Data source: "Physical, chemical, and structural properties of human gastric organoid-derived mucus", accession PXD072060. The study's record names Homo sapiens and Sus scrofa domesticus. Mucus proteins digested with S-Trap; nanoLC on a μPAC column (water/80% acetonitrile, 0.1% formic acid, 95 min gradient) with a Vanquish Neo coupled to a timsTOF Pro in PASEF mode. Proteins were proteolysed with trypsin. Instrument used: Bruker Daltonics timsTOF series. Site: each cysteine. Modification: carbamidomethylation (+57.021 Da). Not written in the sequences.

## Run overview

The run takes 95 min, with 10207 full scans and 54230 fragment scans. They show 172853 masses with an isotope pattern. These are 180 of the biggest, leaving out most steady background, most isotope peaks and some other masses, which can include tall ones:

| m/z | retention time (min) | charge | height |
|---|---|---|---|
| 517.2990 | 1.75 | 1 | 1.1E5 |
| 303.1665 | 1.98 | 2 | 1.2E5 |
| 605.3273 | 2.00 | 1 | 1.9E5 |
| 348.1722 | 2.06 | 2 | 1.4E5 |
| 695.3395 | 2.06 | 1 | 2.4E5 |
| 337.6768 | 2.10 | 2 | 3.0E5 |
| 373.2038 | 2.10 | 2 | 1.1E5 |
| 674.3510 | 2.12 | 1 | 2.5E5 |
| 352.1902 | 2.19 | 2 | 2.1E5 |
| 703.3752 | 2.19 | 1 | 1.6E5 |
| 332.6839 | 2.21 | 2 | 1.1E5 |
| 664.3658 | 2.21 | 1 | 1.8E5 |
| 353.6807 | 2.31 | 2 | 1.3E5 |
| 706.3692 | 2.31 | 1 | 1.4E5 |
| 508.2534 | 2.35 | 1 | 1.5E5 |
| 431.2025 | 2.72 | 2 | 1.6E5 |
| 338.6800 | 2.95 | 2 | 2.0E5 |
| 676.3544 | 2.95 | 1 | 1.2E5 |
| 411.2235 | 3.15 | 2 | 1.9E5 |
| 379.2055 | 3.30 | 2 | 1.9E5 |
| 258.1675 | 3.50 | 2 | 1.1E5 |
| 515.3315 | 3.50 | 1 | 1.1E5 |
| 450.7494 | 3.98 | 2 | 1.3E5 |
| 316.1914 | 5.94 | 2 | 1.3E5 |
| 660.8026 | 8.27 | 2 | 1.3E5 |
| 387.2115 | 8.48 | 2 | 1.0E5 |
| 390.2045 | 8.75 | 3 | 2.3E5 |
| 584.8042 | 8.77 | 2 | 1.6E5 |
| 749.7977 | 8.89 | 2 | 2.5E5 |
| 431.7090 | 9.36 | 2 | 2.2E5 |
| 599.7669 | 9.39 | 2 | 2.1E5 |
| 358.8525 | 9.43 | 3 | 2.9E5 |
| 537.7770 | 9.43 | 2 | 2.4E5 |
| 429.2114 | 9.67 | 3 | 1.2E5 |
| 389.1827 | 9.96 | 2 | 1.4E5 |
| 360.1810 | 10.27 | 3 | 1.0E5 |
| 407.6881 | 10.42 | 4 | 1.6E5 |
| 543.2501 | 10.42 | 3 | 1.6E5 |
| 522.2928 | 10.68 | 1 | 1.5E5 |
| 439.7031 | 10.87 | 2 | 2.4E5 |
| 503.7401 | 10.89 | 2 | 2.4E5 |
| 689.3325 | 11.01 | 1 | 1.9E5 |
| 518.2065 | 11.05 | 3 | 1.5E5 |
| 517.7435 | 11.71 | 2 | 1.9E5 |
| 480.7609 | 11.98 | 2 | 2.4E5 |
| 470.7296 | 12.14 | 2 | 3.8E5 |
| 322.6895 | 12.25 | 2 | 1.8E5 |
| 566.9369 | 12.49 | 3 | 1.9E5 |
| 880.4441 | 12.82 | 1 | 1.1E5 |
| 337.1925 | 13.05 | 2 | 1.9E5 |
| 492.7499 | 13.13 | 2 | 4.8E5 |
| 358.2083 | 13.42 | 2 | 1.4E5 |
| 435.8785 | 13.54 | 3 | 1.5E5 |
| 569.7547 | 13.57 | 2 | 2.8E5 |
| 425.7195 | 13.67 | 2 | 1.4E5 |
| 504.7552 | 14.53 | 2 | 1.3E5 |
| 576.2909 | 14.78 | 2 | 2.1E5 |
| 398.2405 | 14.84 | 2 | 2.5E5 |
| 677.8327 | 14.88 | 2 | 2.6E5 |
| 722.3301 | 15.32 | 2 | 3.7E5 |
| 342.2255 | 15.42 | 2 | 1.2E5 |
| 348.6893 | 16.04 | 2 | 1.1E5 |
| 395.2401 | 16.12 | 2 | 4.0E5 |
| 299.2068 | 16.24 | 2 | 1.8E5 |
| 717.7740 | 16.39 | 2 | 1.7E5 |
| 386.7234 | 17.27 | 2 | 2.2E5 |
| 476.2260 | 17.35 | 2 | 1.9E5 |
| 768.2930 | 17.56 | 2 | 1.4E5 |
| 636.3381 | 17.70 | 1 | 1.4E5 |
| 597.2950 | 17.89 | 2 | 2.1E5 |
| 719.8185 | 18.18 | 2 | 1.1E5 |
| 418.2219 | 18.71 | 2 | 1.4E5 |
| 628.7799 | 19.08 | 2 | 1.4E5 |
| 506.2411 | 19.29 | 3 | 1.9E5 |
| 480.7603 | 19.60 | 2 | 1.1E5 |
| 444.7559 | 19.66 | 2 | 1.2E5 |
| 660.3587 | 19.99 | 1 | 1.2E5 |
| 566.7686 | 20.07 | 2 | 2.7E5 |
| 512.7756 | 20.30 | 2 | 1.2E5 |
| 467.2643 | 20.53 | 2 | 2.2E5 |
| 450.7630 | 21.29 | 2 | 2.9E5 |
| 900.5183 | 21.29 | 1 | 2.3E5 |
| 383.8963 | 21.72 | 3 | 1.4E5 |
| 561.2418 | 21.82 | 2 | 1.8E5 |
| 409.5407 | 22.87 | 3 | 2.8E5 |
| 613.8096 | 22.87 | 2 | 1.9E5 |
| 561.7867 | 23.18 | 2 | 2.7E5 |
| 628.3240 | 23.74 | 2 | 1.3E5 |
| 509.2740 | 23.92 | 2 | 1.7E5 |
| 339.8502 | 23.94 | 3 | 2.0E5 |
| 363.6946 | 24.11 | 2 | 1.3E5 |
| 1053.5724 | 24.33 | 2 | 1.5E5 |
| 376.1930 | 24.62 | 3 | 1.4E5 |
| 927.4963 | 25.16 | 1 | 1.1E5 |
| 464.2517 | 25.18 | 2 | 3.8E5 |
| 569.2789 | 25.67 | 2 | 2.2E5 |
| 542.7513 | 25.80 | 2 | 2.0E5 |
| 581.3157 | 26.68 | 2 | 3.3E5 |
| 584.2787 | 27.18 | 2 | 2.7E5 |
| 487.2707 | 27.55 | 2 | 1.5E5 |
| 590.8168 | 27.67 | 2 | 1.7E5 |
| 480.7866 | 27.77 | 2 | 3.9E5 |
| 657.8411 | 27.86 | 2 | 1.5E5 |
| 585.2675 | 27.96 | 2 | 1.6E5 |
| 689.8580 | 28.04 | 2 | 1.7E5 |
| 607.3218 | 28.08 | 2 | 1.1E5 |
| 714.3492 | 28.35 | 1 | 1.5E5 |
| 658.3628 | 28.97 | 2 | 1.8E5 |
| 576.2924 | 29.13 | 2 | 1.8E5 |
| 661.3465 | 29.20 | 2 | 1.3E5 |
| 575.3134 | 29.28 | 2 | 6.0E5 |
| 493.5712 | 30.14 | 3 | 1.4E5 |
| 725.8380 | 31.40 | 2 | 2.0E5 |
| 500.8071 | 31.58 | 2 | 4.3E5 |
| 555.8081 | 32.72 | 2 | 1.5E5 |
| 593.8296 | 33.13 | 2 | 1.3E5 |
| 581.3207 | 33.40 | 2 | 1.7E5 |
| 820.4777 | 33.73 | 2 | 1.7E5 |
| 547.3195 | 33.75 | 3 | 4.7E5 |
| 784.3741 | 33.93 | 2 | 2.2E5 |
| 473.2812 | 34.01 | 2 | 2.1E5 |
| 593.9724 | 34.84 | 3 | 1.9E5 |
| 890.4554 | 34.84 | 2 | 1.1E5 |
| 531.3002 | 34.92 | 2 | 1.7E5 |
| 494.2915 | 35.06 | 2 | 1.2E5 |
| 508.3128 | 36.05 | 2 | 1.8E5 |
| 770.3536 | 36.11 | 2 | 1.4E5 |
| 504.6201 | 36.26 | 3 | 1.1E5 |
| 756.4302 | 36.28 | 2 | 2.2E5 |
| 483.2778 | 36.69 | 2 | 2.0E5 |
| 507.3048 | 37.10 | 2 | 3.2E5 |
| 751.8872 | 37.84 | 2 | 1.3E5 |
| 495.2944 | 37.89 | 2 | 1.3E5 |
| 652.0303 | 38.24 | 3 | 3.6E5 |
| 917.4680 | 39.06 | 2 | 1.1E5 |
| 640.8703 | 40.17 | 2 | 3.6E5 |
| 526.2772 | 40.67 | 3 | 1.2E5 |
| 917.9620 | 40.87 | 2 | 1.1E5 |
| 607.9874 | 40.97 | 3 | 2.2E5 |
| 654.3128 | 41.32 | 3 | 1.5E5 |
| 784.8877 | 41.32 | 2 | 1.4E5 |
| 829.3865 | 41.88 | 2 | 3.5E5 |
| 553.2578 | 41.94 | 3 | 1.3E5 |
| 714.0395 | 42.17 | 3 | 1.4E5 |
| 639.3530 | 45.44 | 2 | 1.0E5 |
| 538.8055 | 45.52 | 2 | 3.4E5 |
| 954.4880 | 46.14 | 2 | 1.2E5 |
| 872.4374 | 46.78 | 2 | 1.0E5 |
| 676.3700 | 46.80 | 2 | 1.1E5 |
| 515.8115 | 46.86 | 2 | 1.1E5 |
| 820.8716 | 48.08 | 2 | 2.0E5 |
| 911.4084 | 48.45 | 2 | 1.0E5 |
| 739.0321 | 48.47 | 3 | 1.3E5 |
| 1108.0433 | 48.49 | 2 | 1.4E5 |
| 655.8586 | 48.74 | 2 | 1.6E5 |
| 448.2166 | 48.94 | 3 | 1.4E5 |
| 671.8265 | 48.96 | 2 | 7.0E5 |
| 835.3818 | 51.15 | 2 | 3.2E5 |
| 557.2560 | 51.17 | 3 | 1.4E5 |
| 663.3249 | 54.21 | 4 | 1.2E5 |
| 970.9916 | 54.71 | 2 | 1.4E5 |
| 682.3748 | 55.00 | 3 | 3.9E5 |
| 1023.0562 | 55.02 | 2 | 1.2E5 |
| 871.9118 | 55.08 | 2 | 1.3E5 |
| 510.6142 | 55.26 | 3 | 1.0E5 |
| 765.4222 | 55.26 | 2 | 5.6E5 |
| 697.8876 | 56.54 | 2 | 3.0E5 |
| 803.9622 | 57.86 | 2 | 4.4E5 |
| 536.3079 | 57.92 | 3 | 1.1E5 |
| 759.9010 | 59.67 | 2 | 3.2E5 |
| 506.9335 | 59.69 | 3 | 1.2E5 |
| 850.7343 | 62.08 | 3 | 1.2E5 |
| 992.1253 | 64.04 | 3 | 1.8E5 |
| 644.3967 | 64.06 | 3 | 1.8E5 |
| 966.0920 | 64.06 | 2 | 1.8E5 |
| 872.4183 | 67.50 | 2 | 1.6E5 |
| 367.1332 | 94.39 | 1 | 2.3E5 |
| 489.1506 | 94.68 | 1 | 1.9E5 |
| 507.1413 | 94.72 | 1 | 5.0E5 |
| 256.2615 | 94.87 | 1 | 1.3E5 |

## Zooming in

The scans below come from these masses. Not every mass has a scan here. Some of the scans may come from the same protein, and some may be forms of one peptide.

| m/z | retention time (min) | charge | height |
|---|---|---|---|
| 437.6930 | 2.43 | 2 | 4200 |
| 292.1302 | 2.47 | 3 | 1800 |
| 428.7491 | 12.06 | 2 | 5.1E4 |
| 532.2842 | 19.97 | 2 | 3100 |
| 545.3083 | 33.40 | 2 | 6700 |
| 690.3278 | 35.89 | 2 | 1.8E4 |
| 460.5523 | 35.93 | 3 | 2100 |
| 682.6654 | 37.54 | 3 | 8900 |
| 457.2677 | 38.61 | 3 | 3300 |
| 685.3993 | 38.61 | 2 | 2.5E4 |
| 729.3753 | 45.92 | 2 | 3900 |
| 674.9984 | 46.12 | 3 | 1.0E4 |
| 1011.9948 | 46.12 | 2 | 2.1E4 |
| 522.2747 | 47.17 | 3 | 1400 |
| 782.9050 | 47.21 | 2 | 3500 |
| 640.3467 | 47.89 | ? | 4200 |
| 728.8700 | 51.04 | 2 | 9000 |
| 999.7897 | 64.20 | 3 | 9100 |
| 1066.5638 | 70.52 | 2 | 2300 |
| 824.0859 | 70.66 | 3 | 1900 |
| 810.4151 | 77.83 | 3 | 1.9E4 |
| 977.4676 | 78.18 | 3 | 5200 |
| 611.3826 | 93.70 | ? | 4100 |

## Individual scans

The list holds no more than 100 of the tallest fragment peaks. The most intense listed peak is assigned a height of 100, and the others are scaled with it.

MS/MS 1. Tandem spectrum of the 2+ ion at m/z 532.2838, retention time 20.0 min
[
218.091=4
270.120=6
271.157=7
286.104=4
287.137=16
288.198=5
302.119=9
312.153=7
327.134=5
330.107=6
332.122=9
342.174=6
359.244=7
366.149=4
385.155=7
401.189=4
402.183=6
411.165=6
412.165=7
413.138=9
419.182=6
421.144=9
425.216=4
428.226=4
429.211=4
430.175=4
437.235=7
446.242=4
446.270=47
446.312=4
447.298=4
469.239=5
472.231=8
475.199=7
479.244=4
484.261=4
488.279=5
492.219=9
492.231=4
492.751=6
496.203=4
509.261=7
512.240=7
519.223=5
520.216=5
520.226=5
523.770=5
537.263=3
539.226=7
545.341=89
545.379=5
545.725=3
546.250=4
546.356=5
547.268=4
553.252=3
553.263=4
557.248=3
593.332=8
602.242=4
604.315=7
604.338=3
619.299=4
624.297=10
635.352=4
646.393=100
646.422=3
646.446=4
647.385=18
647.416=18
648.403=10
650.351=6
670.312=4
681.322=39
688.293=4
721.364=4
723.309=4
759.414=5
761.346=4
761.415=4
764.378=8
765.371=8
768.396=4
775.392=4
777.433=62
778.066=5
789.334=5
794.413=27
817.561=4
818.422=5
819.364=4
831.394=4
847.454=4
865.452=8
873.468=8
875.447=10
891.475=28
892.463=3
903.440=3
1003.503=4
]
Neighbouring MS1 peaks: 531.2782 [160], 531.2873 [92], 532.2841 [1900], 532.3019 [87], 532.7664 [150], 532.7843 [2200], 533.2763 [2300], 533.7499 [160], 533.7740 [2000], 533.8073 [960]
ID: ATNMTVSAIR
Confidence: 0.99
Identified fragments: {"646.393": "y6", "545.341": "y5", "777.433": "y7", "446.270": "y4", "891.475": "y8", "287.137": "b3", "873.468": "y8-H2O", "359.244": "y3", "437.235": "y8-H2O++", "523.770": "prec-NH3++", "288.198": "y2", "519.223": "b5", "759.414": "y7-H2O", "446.242": "y8++", "688.293": "b7-NH3"}
Further peaks fit a co-eluting peptide: EAALGAGFSDK, charge 2, m/z 533.26; its peaks: y5 553.263, y6 624.297, y7 681.322, y8 794.413

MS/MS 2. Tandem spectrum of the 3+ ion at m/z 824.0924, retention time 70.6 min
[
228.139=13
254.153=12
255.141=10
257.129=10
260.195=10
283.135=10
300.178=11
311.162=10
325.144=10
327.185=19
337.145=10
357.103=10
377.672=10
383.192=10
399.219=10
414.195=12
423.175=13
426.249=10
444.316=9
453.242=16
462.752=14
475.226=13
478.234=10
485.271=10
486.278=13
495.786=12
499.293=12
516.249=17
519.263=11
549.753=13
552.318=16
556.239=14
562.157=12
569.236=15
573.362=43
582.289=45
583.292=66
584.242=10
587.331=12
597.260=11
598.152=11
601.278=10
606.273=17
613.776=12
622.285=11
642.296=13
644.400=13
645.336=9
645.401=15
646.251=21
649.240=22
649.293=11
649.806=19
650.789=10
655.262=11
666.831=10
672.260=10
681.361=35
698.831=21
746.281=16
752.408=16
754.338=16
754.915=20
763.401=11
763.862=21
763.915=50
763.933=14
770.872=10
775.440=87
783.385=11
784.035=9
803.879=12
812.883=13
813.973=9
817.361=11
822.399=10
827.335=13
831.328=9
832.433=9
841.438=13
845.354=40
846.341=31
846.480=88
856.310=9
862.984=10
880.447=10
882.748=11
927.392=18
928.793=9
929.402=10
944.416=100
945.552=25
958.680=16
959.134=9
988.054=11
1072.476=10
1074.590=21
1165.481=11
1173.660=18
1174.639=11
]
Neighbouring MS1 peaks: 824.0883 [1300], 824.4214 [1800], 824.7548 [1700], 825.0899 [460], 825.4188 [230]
ID: NAIDDGCVVPGAGAVEVAMAEALIK
Confidence: 0.90
Identified fragments: {"944.416": "b9", "846.480": "y8", "775.440": "y7", "763.915": "y16++", "573.362": "y5", "845.354": "b8", "945.552": "y9", "1074.590": "y10", "754.915": "y16-H2O++", "927.392": "b9-NH3", "1173.660": "y11", "746.281": "b7", "827.335": "b8-H2O", "644.400": "y6", "254.153": "internal VPG", "414.195": "b4", "587.331": "y11++", "260.195": "y2", "862.984": "y18++", "444.316": "y4"}

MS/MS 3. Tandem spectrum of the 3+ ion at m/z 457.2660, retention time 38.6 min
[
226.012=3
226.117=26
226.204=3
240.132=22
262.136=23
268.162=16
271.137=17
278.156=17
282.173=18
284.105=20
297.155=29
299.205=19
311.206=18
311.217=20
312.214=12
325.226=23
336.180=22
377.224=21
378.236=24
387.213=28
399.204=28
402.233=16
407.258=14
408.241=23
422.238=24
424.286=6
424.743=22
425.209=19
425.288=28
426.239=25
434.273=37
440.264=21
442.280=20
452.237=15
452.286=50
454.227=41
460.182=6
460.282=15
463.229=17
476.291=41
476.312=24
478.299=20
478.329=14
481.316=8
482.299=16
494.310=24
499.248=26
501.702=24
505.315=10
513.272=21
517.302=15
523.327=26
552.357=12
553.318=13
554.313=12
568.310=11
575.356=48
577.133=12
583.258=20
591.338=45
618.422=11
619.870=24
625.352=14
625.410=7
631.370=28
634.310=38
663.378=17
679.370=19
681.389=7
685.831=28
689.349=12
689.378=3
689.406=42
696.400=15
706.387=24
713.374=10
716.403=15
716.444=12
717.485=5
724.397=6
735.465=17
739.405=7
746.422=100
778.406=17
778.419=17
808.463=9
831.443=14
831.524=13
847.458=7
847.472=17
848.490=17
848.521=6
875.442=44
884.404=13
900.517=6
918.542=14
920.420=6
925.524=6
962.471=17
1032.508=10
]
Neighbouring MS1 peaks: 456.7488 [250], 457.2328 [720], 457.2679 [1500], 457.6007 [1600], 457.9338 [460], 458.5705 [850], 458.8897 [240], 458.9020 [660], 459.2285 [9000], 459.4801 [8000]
ID: LGPALATGNVVVMK
Confidence: 0.99
Identified fragments: {"746.422": "y7", "452.286": "b5", "575.356": "y5", "591.338": "y12-H2O++", "689.406": "y6", "476.291": "y4", "434.273": "b5-H2O", "226.117": "internal GPA", "523.327": "b6", "377.224": "y3", "778.406": "b9-NH3", "278.156": "y2", "663.378": "b8-H2O", "847.472": "y8", "268.162": "b3", "505.315": "b6-H2O", "681.389": "b8"}

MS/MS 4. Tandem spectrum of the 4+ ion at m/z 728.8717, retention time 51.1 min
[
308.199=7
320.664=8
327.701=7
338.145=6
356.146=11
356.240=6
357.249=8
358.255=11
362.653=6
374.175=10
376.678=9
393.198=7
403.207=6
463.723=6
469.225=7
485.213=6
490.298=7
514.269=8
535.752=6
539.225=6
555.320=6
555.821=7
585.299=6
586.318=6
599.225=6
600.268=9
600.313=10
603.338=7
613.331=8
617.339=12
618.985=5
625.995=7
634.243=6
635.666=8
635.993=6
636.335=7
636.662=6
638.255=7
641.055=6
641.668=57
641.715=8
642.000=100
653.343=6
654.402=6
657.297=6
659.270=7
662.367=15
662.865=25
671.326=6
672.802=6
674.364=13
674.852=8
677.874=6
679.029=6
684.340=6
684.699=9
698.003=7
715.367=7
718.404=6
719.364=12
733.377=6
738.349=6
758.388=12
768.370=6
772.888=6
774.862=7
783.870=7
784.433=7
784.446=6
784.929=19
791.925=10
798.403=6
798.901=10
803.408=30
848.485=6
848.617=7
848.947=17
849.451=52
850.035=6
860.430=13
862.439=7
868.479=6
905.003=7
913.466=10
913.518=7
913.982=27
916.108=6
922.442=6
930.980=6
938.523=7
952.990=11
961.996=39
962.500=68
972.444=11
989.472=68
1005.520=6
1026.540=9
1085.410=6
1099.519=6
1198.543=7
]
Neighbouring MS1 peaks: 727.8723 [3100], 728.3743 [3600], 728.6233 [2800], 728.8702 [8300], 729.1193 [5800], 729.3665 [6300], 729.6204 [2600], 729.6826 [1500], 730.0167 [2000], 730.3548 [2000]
ID: no reliable match
A peptide near this m/z would explain some peaks: KLNFNGEGEPEELMVDNWRPAQPLK, charge 4, m/z 728.62; its peaks: y3 357.249, b5 617.339, b6 674.364, b7 803.408, b8 860.430, b9 989.472

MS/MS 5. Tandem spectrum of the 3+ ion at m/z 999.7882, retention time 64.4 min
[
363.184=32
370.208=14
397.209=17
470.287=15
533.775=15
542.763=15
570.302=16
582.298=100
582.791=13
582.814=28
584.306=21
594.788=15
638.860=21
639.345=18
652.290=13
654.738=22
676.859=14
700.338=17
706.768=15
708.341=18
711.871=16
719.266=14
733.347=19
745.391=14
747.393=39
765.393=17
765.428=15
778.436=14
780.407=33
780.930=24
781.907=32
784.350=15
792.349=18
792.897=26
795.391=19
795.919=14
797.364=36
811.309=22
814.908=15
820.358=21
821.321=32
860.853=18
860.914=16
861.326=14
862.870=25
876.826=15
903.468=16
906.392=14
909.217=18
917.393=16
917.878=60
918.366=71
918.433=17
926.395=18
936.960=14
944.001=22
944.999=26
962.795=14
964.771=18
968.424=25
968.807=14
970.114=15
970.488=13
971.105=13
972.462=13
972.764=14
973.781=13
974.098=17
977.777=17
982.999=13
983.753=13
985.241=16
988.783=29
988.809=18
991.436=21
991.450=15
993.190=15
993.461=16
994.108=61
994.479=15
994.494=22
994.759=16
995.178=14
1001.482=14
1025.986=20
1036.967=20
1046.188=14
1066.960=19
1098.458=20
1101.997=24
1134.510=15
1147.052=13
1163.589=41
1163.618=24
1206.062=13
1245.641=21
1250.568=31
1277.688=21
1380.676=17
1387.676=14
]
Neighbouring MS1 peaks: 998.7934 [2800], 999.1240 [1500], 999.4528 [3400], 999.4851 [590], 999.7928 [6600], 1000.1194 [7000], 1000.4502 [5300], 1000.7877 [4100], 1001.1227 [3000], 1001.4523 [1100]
ID: no reliable match

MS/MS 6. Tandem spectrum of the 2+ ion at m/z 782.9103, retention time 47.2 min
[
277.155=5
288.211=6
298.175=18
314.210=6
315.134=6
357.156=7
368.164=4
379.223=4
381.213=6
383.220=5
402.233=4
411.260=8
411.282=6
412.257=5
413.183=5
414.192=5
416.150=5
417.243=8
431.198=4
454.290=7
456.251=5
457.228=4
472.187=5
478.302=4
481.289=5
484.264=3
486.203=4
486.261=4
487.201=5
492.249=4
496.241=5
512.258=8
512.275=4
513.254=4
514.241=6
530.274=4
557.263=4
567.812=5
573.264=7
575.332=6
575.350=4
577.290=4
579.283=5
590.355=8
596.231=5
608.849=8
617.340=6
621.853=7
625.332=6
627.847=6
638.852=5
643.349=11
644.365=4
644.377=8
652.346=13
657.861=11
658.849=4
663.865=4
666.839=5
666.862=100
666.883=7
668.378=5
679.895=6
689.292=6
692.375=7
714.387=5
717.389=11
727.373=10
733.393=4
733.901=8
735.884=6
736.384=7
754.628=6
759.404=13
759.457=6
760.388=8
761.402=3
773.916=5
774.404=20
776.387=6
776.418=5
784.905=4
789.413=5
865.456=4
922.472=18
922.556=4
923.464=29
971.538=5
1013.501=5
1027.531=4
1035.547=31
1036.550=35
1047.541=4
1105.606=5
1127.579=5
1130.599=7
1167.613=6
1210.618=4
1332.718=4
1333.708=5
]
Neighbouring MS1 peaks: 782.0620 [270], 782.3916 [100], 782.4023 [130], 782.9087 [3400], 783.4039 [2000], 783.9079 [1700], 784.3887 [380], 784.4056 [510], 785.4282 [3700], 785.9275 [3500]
ID: MTPTVLYDVQELR
Confidence: 0.99
Identified fragments: {"666.862": "y11++", "1036.550": "y8 M+1", "1035.547": "y8", "774.404": "prec-NH3++", "922.472": "y7", "298.175": "internal PTV", "759.404": "y6", "657.861": "y11-H2O++", "643.349": "b6", "717.389": "y12++", "512.258": "b5-H2O", "411.260": "internal PTVL", "417.243": "y3", "644.377": "y5", "625.332": "b6-H2O", "314.210": "internal TVL", "413.183": "b4-H2O", "567.812": "y9++", "1332.718": "y11", "530.274": "b5", "431.198": "b4"}

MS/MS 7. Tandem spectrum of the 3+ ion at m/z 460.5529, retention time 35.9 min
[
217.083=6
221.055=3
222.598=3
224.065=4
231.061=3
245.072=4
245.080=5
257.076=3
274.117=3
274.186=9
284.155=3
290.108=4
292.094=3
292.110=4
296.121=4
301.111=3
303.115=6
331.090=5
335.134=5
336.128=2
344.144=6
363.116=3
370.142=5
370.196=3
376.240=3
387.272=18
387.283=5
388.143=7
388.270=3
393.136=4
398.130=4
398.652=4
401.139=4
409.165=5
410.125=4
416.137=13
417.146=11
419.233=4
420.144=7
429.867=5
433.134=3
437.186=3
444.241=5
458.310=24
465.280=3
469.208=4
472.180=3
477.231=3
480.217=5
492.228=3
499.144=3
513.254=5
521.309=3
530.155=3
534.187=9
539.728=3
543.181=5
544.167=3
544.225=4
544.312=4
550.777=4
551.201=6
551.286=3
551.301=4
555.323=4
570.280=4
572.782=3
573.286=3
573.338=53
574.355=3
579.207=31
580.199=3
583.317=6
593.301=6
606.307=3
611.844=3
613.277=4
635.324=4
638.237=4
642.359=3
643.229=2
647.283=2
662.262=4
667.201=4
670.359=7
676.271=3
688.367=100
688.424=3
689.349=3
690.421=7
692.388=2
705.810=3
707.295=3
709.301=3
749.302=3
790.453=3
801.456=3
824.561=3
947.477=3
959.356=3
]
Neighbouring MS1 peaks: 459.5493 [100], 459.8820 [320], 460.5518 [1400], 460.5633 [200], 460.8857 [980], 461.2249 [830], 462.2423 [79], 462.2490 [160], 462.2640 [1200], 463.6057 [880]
ID: DEGNYLDDALVR
Confidence: 0.99
Identified fragments: {"688.367": "y6", "573.338": "y5", "579.207": "b5", "458.310": "y4", "387.272": "y3", "416.137": "b4", "274.186": "y2", "670.359": "y6-H2O", "344.144": "internal LDD", "217.083": "a2", "335.134": "internal GNY", "245.080": "b2", "398.130": "b4-H2O", "555.323": "y5-H2O", "231.061": "internal DD", "947.477": "y8-NH3", "801.456": "y7"}

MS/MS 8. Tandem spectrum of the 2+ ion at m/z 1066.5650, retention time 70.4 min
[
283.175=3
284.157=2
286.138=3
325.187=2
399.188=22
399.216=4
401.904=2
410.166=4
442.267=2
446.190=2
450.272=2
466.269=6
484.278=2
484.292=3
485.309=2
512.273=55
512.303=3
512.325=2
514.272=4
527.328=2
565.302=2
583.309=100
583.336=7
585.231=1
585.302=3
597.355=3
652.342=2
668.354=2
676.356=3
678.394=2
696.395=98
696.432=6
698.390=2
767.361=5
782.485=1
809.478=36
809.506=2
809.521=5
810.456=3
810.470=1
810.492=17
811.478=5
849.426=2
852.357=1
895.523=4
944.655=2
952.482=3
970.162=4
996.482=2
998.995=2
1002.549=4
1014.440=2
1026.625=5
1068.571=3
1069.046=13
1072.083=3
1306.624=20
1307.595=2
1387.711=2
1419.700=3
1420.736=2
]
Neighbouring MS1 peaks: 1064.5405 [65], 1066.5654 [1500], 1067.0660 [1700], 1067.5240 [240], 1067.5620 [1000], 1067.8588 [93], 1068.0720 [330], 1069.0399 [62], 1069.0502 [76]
ID: ELM[Oxidation]QEQVHVLGVGLAVHEK
Confidence: 0.30
Alternative assignments: something unlisted [0.70]
Identified fragments: {"583.309": "y5", "696.395": "y6", "512.273": "y4", "1419.700": "b13-NH3", "565.302": "y5-H2O", "678.394": "y6-H2O"}

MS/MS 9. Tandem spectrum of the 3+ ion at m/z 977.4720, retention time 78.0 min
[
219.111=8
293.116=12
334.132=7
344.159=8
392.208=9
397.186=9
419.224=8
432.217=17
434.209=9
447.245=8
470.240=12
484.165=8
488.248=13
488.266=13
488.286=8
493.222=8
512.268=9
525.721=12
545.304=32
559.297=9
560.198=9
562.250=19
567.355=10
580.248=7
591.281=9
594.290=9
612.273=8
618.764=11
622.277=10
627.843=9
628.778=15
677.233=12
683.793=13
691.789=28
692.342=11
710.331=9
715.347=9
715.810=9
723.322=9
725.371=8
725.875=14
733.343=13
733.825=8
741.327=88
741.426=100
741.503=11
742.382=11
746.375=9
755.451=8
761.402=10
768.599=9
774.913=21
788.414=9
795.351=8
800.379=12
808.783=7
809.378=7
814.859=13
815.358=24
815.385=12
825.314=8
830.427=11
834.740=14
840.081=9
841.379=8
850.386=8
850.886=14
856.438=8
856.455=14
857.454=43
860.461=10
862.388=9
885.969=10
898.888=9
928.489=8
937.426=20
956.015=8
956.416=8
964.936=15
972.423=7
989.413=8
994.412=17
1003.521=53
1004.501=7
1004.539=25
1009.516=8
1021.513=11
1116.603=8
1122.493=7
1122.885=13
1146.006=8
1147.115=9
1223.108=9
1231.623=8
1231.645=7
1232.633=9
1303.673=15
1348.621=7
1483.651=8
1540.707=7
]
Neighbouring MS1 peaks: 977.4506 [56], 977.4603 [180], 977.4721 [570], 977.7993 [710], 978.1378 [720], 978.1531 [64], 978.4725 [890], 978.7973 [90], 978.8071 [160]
ID: TVGMVAGDEETYEVFADLFDPVIQER
Confidence: 0.90
Identified fragments: {"741.426": "y6", "1003.521": "y8", "545.304": "y4", "774.913": "y13++", "432.217": "y3", "856.455": "y7", "488.248": "b5", "470.240": "b5-H2O", "830.427": "y14-H2O++", "559.297": "b6", "1232.633": "y10 M+1", "989.413": "b10", "1116.603": "y9", "1231.623": "y10", "725.371": "y12++"}

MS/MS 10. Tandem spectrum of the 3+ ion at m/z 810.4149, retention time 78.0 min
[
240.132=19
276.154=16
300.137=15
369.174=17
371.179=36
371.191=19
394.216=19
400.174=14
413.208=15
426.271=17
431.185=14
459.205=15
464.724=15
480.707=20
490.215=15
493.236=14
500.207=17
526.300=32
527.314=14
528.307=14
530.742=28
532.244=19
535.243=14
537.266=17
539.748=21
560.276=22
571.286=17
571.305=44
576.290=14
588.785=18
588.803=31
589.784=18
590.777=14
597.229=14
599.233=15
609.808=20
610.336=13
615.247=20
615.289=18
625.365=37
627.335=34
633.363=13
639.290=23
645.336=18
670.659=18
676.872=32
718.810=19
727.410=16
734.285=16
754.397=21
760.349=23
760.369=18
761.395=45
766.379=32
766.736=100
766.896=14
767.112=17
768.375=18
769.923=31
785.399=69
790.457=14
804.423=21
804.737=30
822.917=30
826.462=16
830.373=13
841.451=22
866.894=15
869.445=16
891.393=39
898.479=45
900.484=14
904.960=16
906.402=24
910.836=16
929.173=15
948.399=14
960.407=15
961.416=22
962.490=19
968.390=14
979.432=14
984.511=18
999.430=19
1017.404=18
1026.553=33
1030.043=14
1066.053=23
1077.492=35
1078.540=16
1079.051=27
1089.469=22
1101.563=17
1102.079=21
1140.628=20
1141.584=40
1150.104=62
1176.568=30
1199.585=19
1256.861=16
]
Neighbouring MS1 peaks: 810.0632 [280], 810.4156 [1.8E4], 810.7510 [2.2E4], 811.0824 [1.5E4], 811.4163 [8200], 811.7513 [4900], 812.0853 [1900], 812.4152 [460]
ID: no reliable match

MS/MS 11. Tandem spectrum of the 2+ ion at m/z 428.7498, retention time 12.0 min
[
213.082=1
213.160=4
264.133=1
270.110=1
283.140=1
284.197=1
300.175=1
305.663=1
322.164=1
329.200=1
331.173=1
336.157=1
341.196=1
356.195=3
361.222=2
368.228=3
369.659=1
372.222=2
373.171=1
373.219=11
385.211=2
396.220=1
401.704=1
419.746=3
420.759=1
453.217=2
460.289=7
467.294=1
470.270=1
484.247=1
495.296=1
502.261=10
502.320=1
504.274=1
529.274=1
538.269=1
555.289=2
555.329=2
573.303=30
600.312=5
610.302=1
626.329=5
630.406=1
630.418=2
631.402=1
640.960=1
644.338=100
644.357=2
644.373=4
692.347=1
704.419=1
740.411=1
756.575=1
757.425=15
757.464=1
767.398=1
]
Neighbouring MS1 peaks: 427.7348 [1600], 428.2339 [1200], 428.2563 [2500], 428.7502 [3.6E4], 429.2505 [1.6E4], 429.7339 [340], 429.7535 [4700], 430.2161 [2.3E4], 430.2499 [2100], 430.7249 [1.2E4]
ID: VLAANNVR
Confidence: 0.55
Alternative assignments: something unlisted [0.45]
Identified fragments: {"644.338": "y6", "573.303": "y5", "757.425": "y7", "502.261": "y4", "213.160": "b2", "419.746": "prec-H2O++", "284.197": "b3", "740.411": "y7-NH3"}

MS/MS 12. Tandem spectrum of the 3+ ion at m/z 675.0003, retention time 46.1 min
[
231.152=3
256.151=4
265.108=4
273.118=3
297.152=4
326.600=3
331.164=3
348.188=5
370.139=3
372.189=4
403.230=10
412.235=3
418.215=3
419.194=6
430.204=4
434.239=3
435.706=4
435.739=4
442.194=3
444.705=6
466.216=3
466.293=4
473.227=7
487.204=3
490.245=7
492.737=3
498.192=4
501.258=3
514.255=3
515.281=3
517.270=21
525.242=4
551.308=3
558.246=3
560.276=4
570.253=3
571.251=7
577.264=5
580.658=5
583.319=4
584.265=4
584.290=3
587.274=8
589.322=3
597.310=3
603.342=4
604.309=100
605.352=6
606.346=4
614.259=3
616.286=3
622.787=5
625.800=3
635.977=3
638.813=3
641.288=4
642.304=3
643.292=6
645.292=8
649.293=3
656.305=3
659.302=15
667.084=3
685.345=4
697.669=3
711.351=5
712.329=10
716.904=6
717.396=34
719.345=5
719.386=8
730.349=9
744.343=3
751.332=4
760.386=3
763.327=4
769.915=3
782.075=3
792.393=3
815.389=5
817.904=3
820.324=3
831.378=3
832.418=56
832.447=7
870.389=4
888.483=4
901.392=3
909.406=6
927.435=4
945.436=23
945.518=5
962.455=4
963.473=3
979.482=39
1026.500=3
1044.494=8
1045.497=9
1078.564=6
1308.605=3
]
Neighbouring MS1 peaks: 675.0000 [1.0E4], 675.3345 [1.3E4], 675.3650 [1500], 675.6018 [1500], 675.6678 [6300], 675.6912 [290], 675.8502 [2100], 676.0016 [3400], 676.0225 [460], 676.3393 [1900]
ID: GTGGVDTAATGGVFDISNLDR
Confidence: 0.99
Identified fragments: {"604.309": "y5", "832.418": "y7", "979.482": "y8", "717.396": "y6", "945.436": "b12", "517.270": "y4", "659.302": "b8", "403.230": "y3", "712.329": "b9-H2O", "1045.497": "b13 M+1", "730.349": "b9", "587.274": "y5-NH3", "1044.494": "b13", "490.245": "y8++", "1078.564": "y9", "419.194": "internal GVFD", "815.389": "y7-NH3", "870.389": "b11-H2O", "927.435": "b12-H2O", "372.189": "b5", "962.455": "y8-NH3", "641.288": "b8-H2O", "831.378": "b10", "760.386": "y15-NH3++", "638.813": "y12-NH3++", "273.118": "b4", "1026.500": "b13-H2O", "570.253": "b7-H2O"}

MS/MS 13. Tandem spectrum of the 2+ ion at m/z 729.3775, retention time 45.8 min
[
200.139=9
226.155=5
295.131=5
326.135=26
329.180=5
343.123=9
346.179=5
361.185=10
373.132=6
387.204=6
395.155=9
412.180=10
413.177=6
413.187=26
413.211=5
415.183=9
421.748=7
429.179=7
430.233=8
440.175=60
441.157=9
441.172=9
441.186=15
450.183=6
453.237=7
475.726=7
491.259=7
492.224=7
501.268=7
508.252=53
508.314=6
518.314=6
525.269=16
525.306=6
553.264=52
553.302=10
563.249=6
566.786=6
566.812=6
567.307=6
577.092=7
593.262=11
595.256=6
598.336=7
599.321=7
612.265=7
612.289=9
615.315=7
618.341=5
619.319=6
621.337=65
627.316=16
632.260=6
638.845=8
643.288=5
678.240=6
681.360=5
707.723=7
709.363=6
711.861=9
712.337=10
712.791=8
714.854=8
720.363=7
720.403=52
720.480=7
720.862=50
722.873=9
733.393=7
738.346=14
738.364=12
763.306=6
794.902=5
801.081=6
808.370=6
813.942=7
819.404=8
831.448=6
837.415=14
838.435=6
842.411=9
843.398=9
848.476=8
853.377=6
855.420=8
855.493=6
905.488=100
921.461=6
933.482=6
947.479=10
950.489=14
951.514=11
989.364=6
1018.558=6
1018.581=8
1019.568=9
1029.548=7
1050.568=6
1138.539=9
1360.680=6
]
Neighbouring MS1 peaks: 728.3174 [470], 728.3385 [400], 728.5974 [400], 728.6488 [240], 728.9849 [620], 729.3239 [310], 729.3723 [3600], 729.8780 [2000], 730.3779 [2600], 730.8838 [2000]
ID: [Gln->pyro-Glu]-QWIPVLQDFSNK
Confidence: 0.60
Alternative assignments: [Gln->pyro-Glu]-QWIPLVQDFSNK [0.25]
The peaks leave doubt about the order of one residue pair.
Identified fragments (top candidate): {"508.252": "b4", "720.403": "b6", "720.862": "prec-NH3++", "950.489": "y8", "720.363": "prec-H2O++"}

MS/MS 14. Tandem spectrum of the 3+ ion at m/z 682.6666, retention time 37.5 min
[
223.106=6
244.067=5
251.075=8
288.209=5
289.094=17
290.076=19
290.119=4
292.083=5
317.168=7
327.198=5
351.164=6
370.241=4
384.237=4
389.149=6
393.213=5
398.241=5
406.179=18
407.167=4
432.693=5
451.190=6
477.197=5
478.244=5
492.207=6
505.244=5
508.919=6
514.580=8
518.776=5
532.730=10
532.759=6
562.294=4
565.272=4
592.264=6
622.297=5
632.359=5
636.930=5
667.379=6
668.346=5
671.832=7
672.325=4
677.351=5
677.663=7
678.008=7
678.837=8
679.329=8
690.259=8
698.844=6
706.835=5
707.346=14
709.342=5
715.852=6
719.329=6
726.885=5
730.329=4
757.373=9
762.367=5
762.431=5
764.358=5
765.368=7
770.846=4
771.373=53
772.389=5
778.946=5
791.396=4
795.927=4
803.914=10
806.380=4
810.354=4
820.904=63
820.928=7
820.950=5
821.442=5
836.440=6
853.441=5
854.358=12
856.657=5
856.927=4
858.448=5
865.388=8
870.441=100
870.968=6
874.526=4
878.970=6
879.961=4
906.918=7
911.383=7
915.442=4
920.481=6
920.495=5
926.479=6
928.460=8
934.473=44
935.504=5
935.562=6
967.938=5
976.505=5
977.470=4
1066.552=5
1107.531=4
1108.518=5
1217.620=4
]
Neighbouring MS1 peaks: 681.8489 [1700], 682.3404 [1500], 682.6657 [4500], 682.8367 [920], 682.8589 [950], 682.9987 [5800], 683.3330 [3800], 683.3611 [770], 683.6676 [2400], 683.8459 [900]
ID: unassigned

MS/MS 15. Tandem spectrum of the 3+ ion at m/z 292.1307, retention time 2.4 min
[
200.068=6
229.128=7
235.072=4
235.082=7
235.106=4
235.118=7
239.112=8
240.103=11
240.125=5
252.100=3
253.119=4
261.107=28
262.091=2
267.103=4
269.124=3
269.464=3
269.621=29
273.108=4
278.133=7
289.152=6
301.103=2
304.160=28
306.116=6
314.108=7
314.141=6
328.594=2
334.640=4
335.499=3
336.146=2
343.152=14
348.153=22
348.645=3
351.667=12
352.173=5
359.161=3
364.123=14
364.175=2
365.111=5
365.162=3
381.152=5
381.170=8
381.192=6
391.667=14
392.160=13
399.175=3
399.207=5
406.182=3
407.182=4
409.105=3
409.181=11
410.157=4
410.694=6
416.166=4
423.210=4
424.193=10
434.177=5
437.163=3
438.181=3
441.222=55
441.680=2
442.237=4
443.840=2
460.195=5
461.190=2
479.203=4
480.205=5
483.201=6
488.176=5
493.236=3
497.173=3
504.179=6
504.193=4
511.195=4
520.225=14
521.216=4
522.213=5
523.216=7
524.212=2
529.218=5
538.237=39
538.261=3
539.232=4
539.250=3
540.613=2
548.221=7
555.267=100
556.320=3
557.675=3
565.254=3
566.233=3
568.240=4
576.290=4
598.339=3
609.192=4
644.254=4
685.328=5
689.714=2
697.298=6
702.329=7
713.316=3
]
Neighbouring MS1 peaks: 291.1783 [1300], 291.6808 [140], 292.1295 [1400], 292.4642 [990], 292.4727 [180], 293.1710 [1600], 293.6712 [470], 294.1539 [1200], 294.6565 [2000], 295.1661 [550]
ID: GDFNHER
Confidence: 0.95
Identified fragments: {"555.267": "y4", "441.222": "y3", "538.237": "y4-NH3", "269.621": "y4-NH3++", "304.160": "y2", "343.152": "y5-NH3++", "351.667": "y5++", "409.181": "y6++", "424.193": "y3-NH3", "702.329": "y5", "278.133": "y4++", "381.152": "internal NHE", "423.210": "y3-H2O", "399.175": "internal FNH"}

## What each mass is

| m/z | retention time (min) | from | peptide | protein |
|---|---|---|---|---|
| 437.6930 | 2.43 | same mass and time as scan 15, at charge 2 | GDFNHER | ATP1B1 |
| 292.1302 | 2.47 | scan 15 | GDFNHER | ATP1B1 |
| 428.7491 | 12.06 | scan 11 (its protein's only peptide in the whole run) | VLAANNVR (uncertain) | CALHM2, if the peptide is right (rests on one peptide) |
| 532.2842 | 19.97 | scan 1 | ATNMTVSAIR | CPT2 |
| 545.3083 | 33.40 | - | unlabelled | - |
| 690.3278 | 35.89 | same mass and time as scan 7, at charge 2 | DEGNYLDDALVR | ANXA4 |
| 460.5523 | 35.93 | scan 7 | DEGNYLDDALVR | ANXA4 |
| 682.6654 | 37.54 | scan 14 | unlabelled | - |
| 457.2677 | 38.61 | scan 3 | LGPALATGNVVVMK | ALDH2 |
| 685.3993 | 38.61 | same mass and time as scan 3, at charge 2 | LGPALATGNVVVMK | ALDH2 |
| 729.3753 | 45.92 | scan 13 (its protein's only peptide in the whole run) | [Gln->pyro-Glu]-QWIPVLQDFSNK (uncertain) | ITFG1, if the peptide is right (rests on one peptide) |
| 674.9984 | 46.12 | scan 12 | GTGGVDTAATGGVFDISNLDR | CKMT1A |
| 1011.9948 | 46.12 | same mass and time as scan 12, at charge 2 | GTGGVDTAATGGVFDISNLDR | CKMT1A |
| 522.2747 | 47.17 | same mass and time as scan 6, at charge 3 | MTPTVLYDVQELR | ANXA4 |
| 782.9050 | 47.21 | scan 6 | MTPTVLYDVQELR | ANXA4 |
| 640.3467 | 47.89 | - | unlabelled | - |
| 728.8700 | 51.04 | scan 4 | unlabelled | - |
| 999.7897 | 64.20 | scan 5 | unlabelled | - |
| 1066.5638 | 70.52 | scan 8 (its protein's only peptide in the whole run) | ELM[Oxidation]QEQVHVLGVGLAVHEK (only a guess) | DOCK3, if the peptide is right (rests on one peptide) |
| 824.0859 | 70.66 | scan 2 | NAIDDGCVVPGAGAVEVAMAEALIK | CCT6A |
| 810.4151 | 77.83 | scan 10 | unlabelled | - |
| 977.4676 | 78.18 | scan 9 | TVGMVAGDEETYEVFADLFDPVIQER | CKMT1A |
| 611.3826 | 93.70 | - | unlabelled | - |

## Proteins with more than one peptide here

- Scans 6 and 7: 2 peptides of Annexin A4 (ANXA4, P09525). These scans cover residues 84-96 and 161-172 of its 319 residues.
- Scans 9 and 12: 2 peptides of Creatine kinase U-type, mitochondrial (CKMT1A, P12532). These scans cover residues 104-129 and 354-374 of its 417 residues.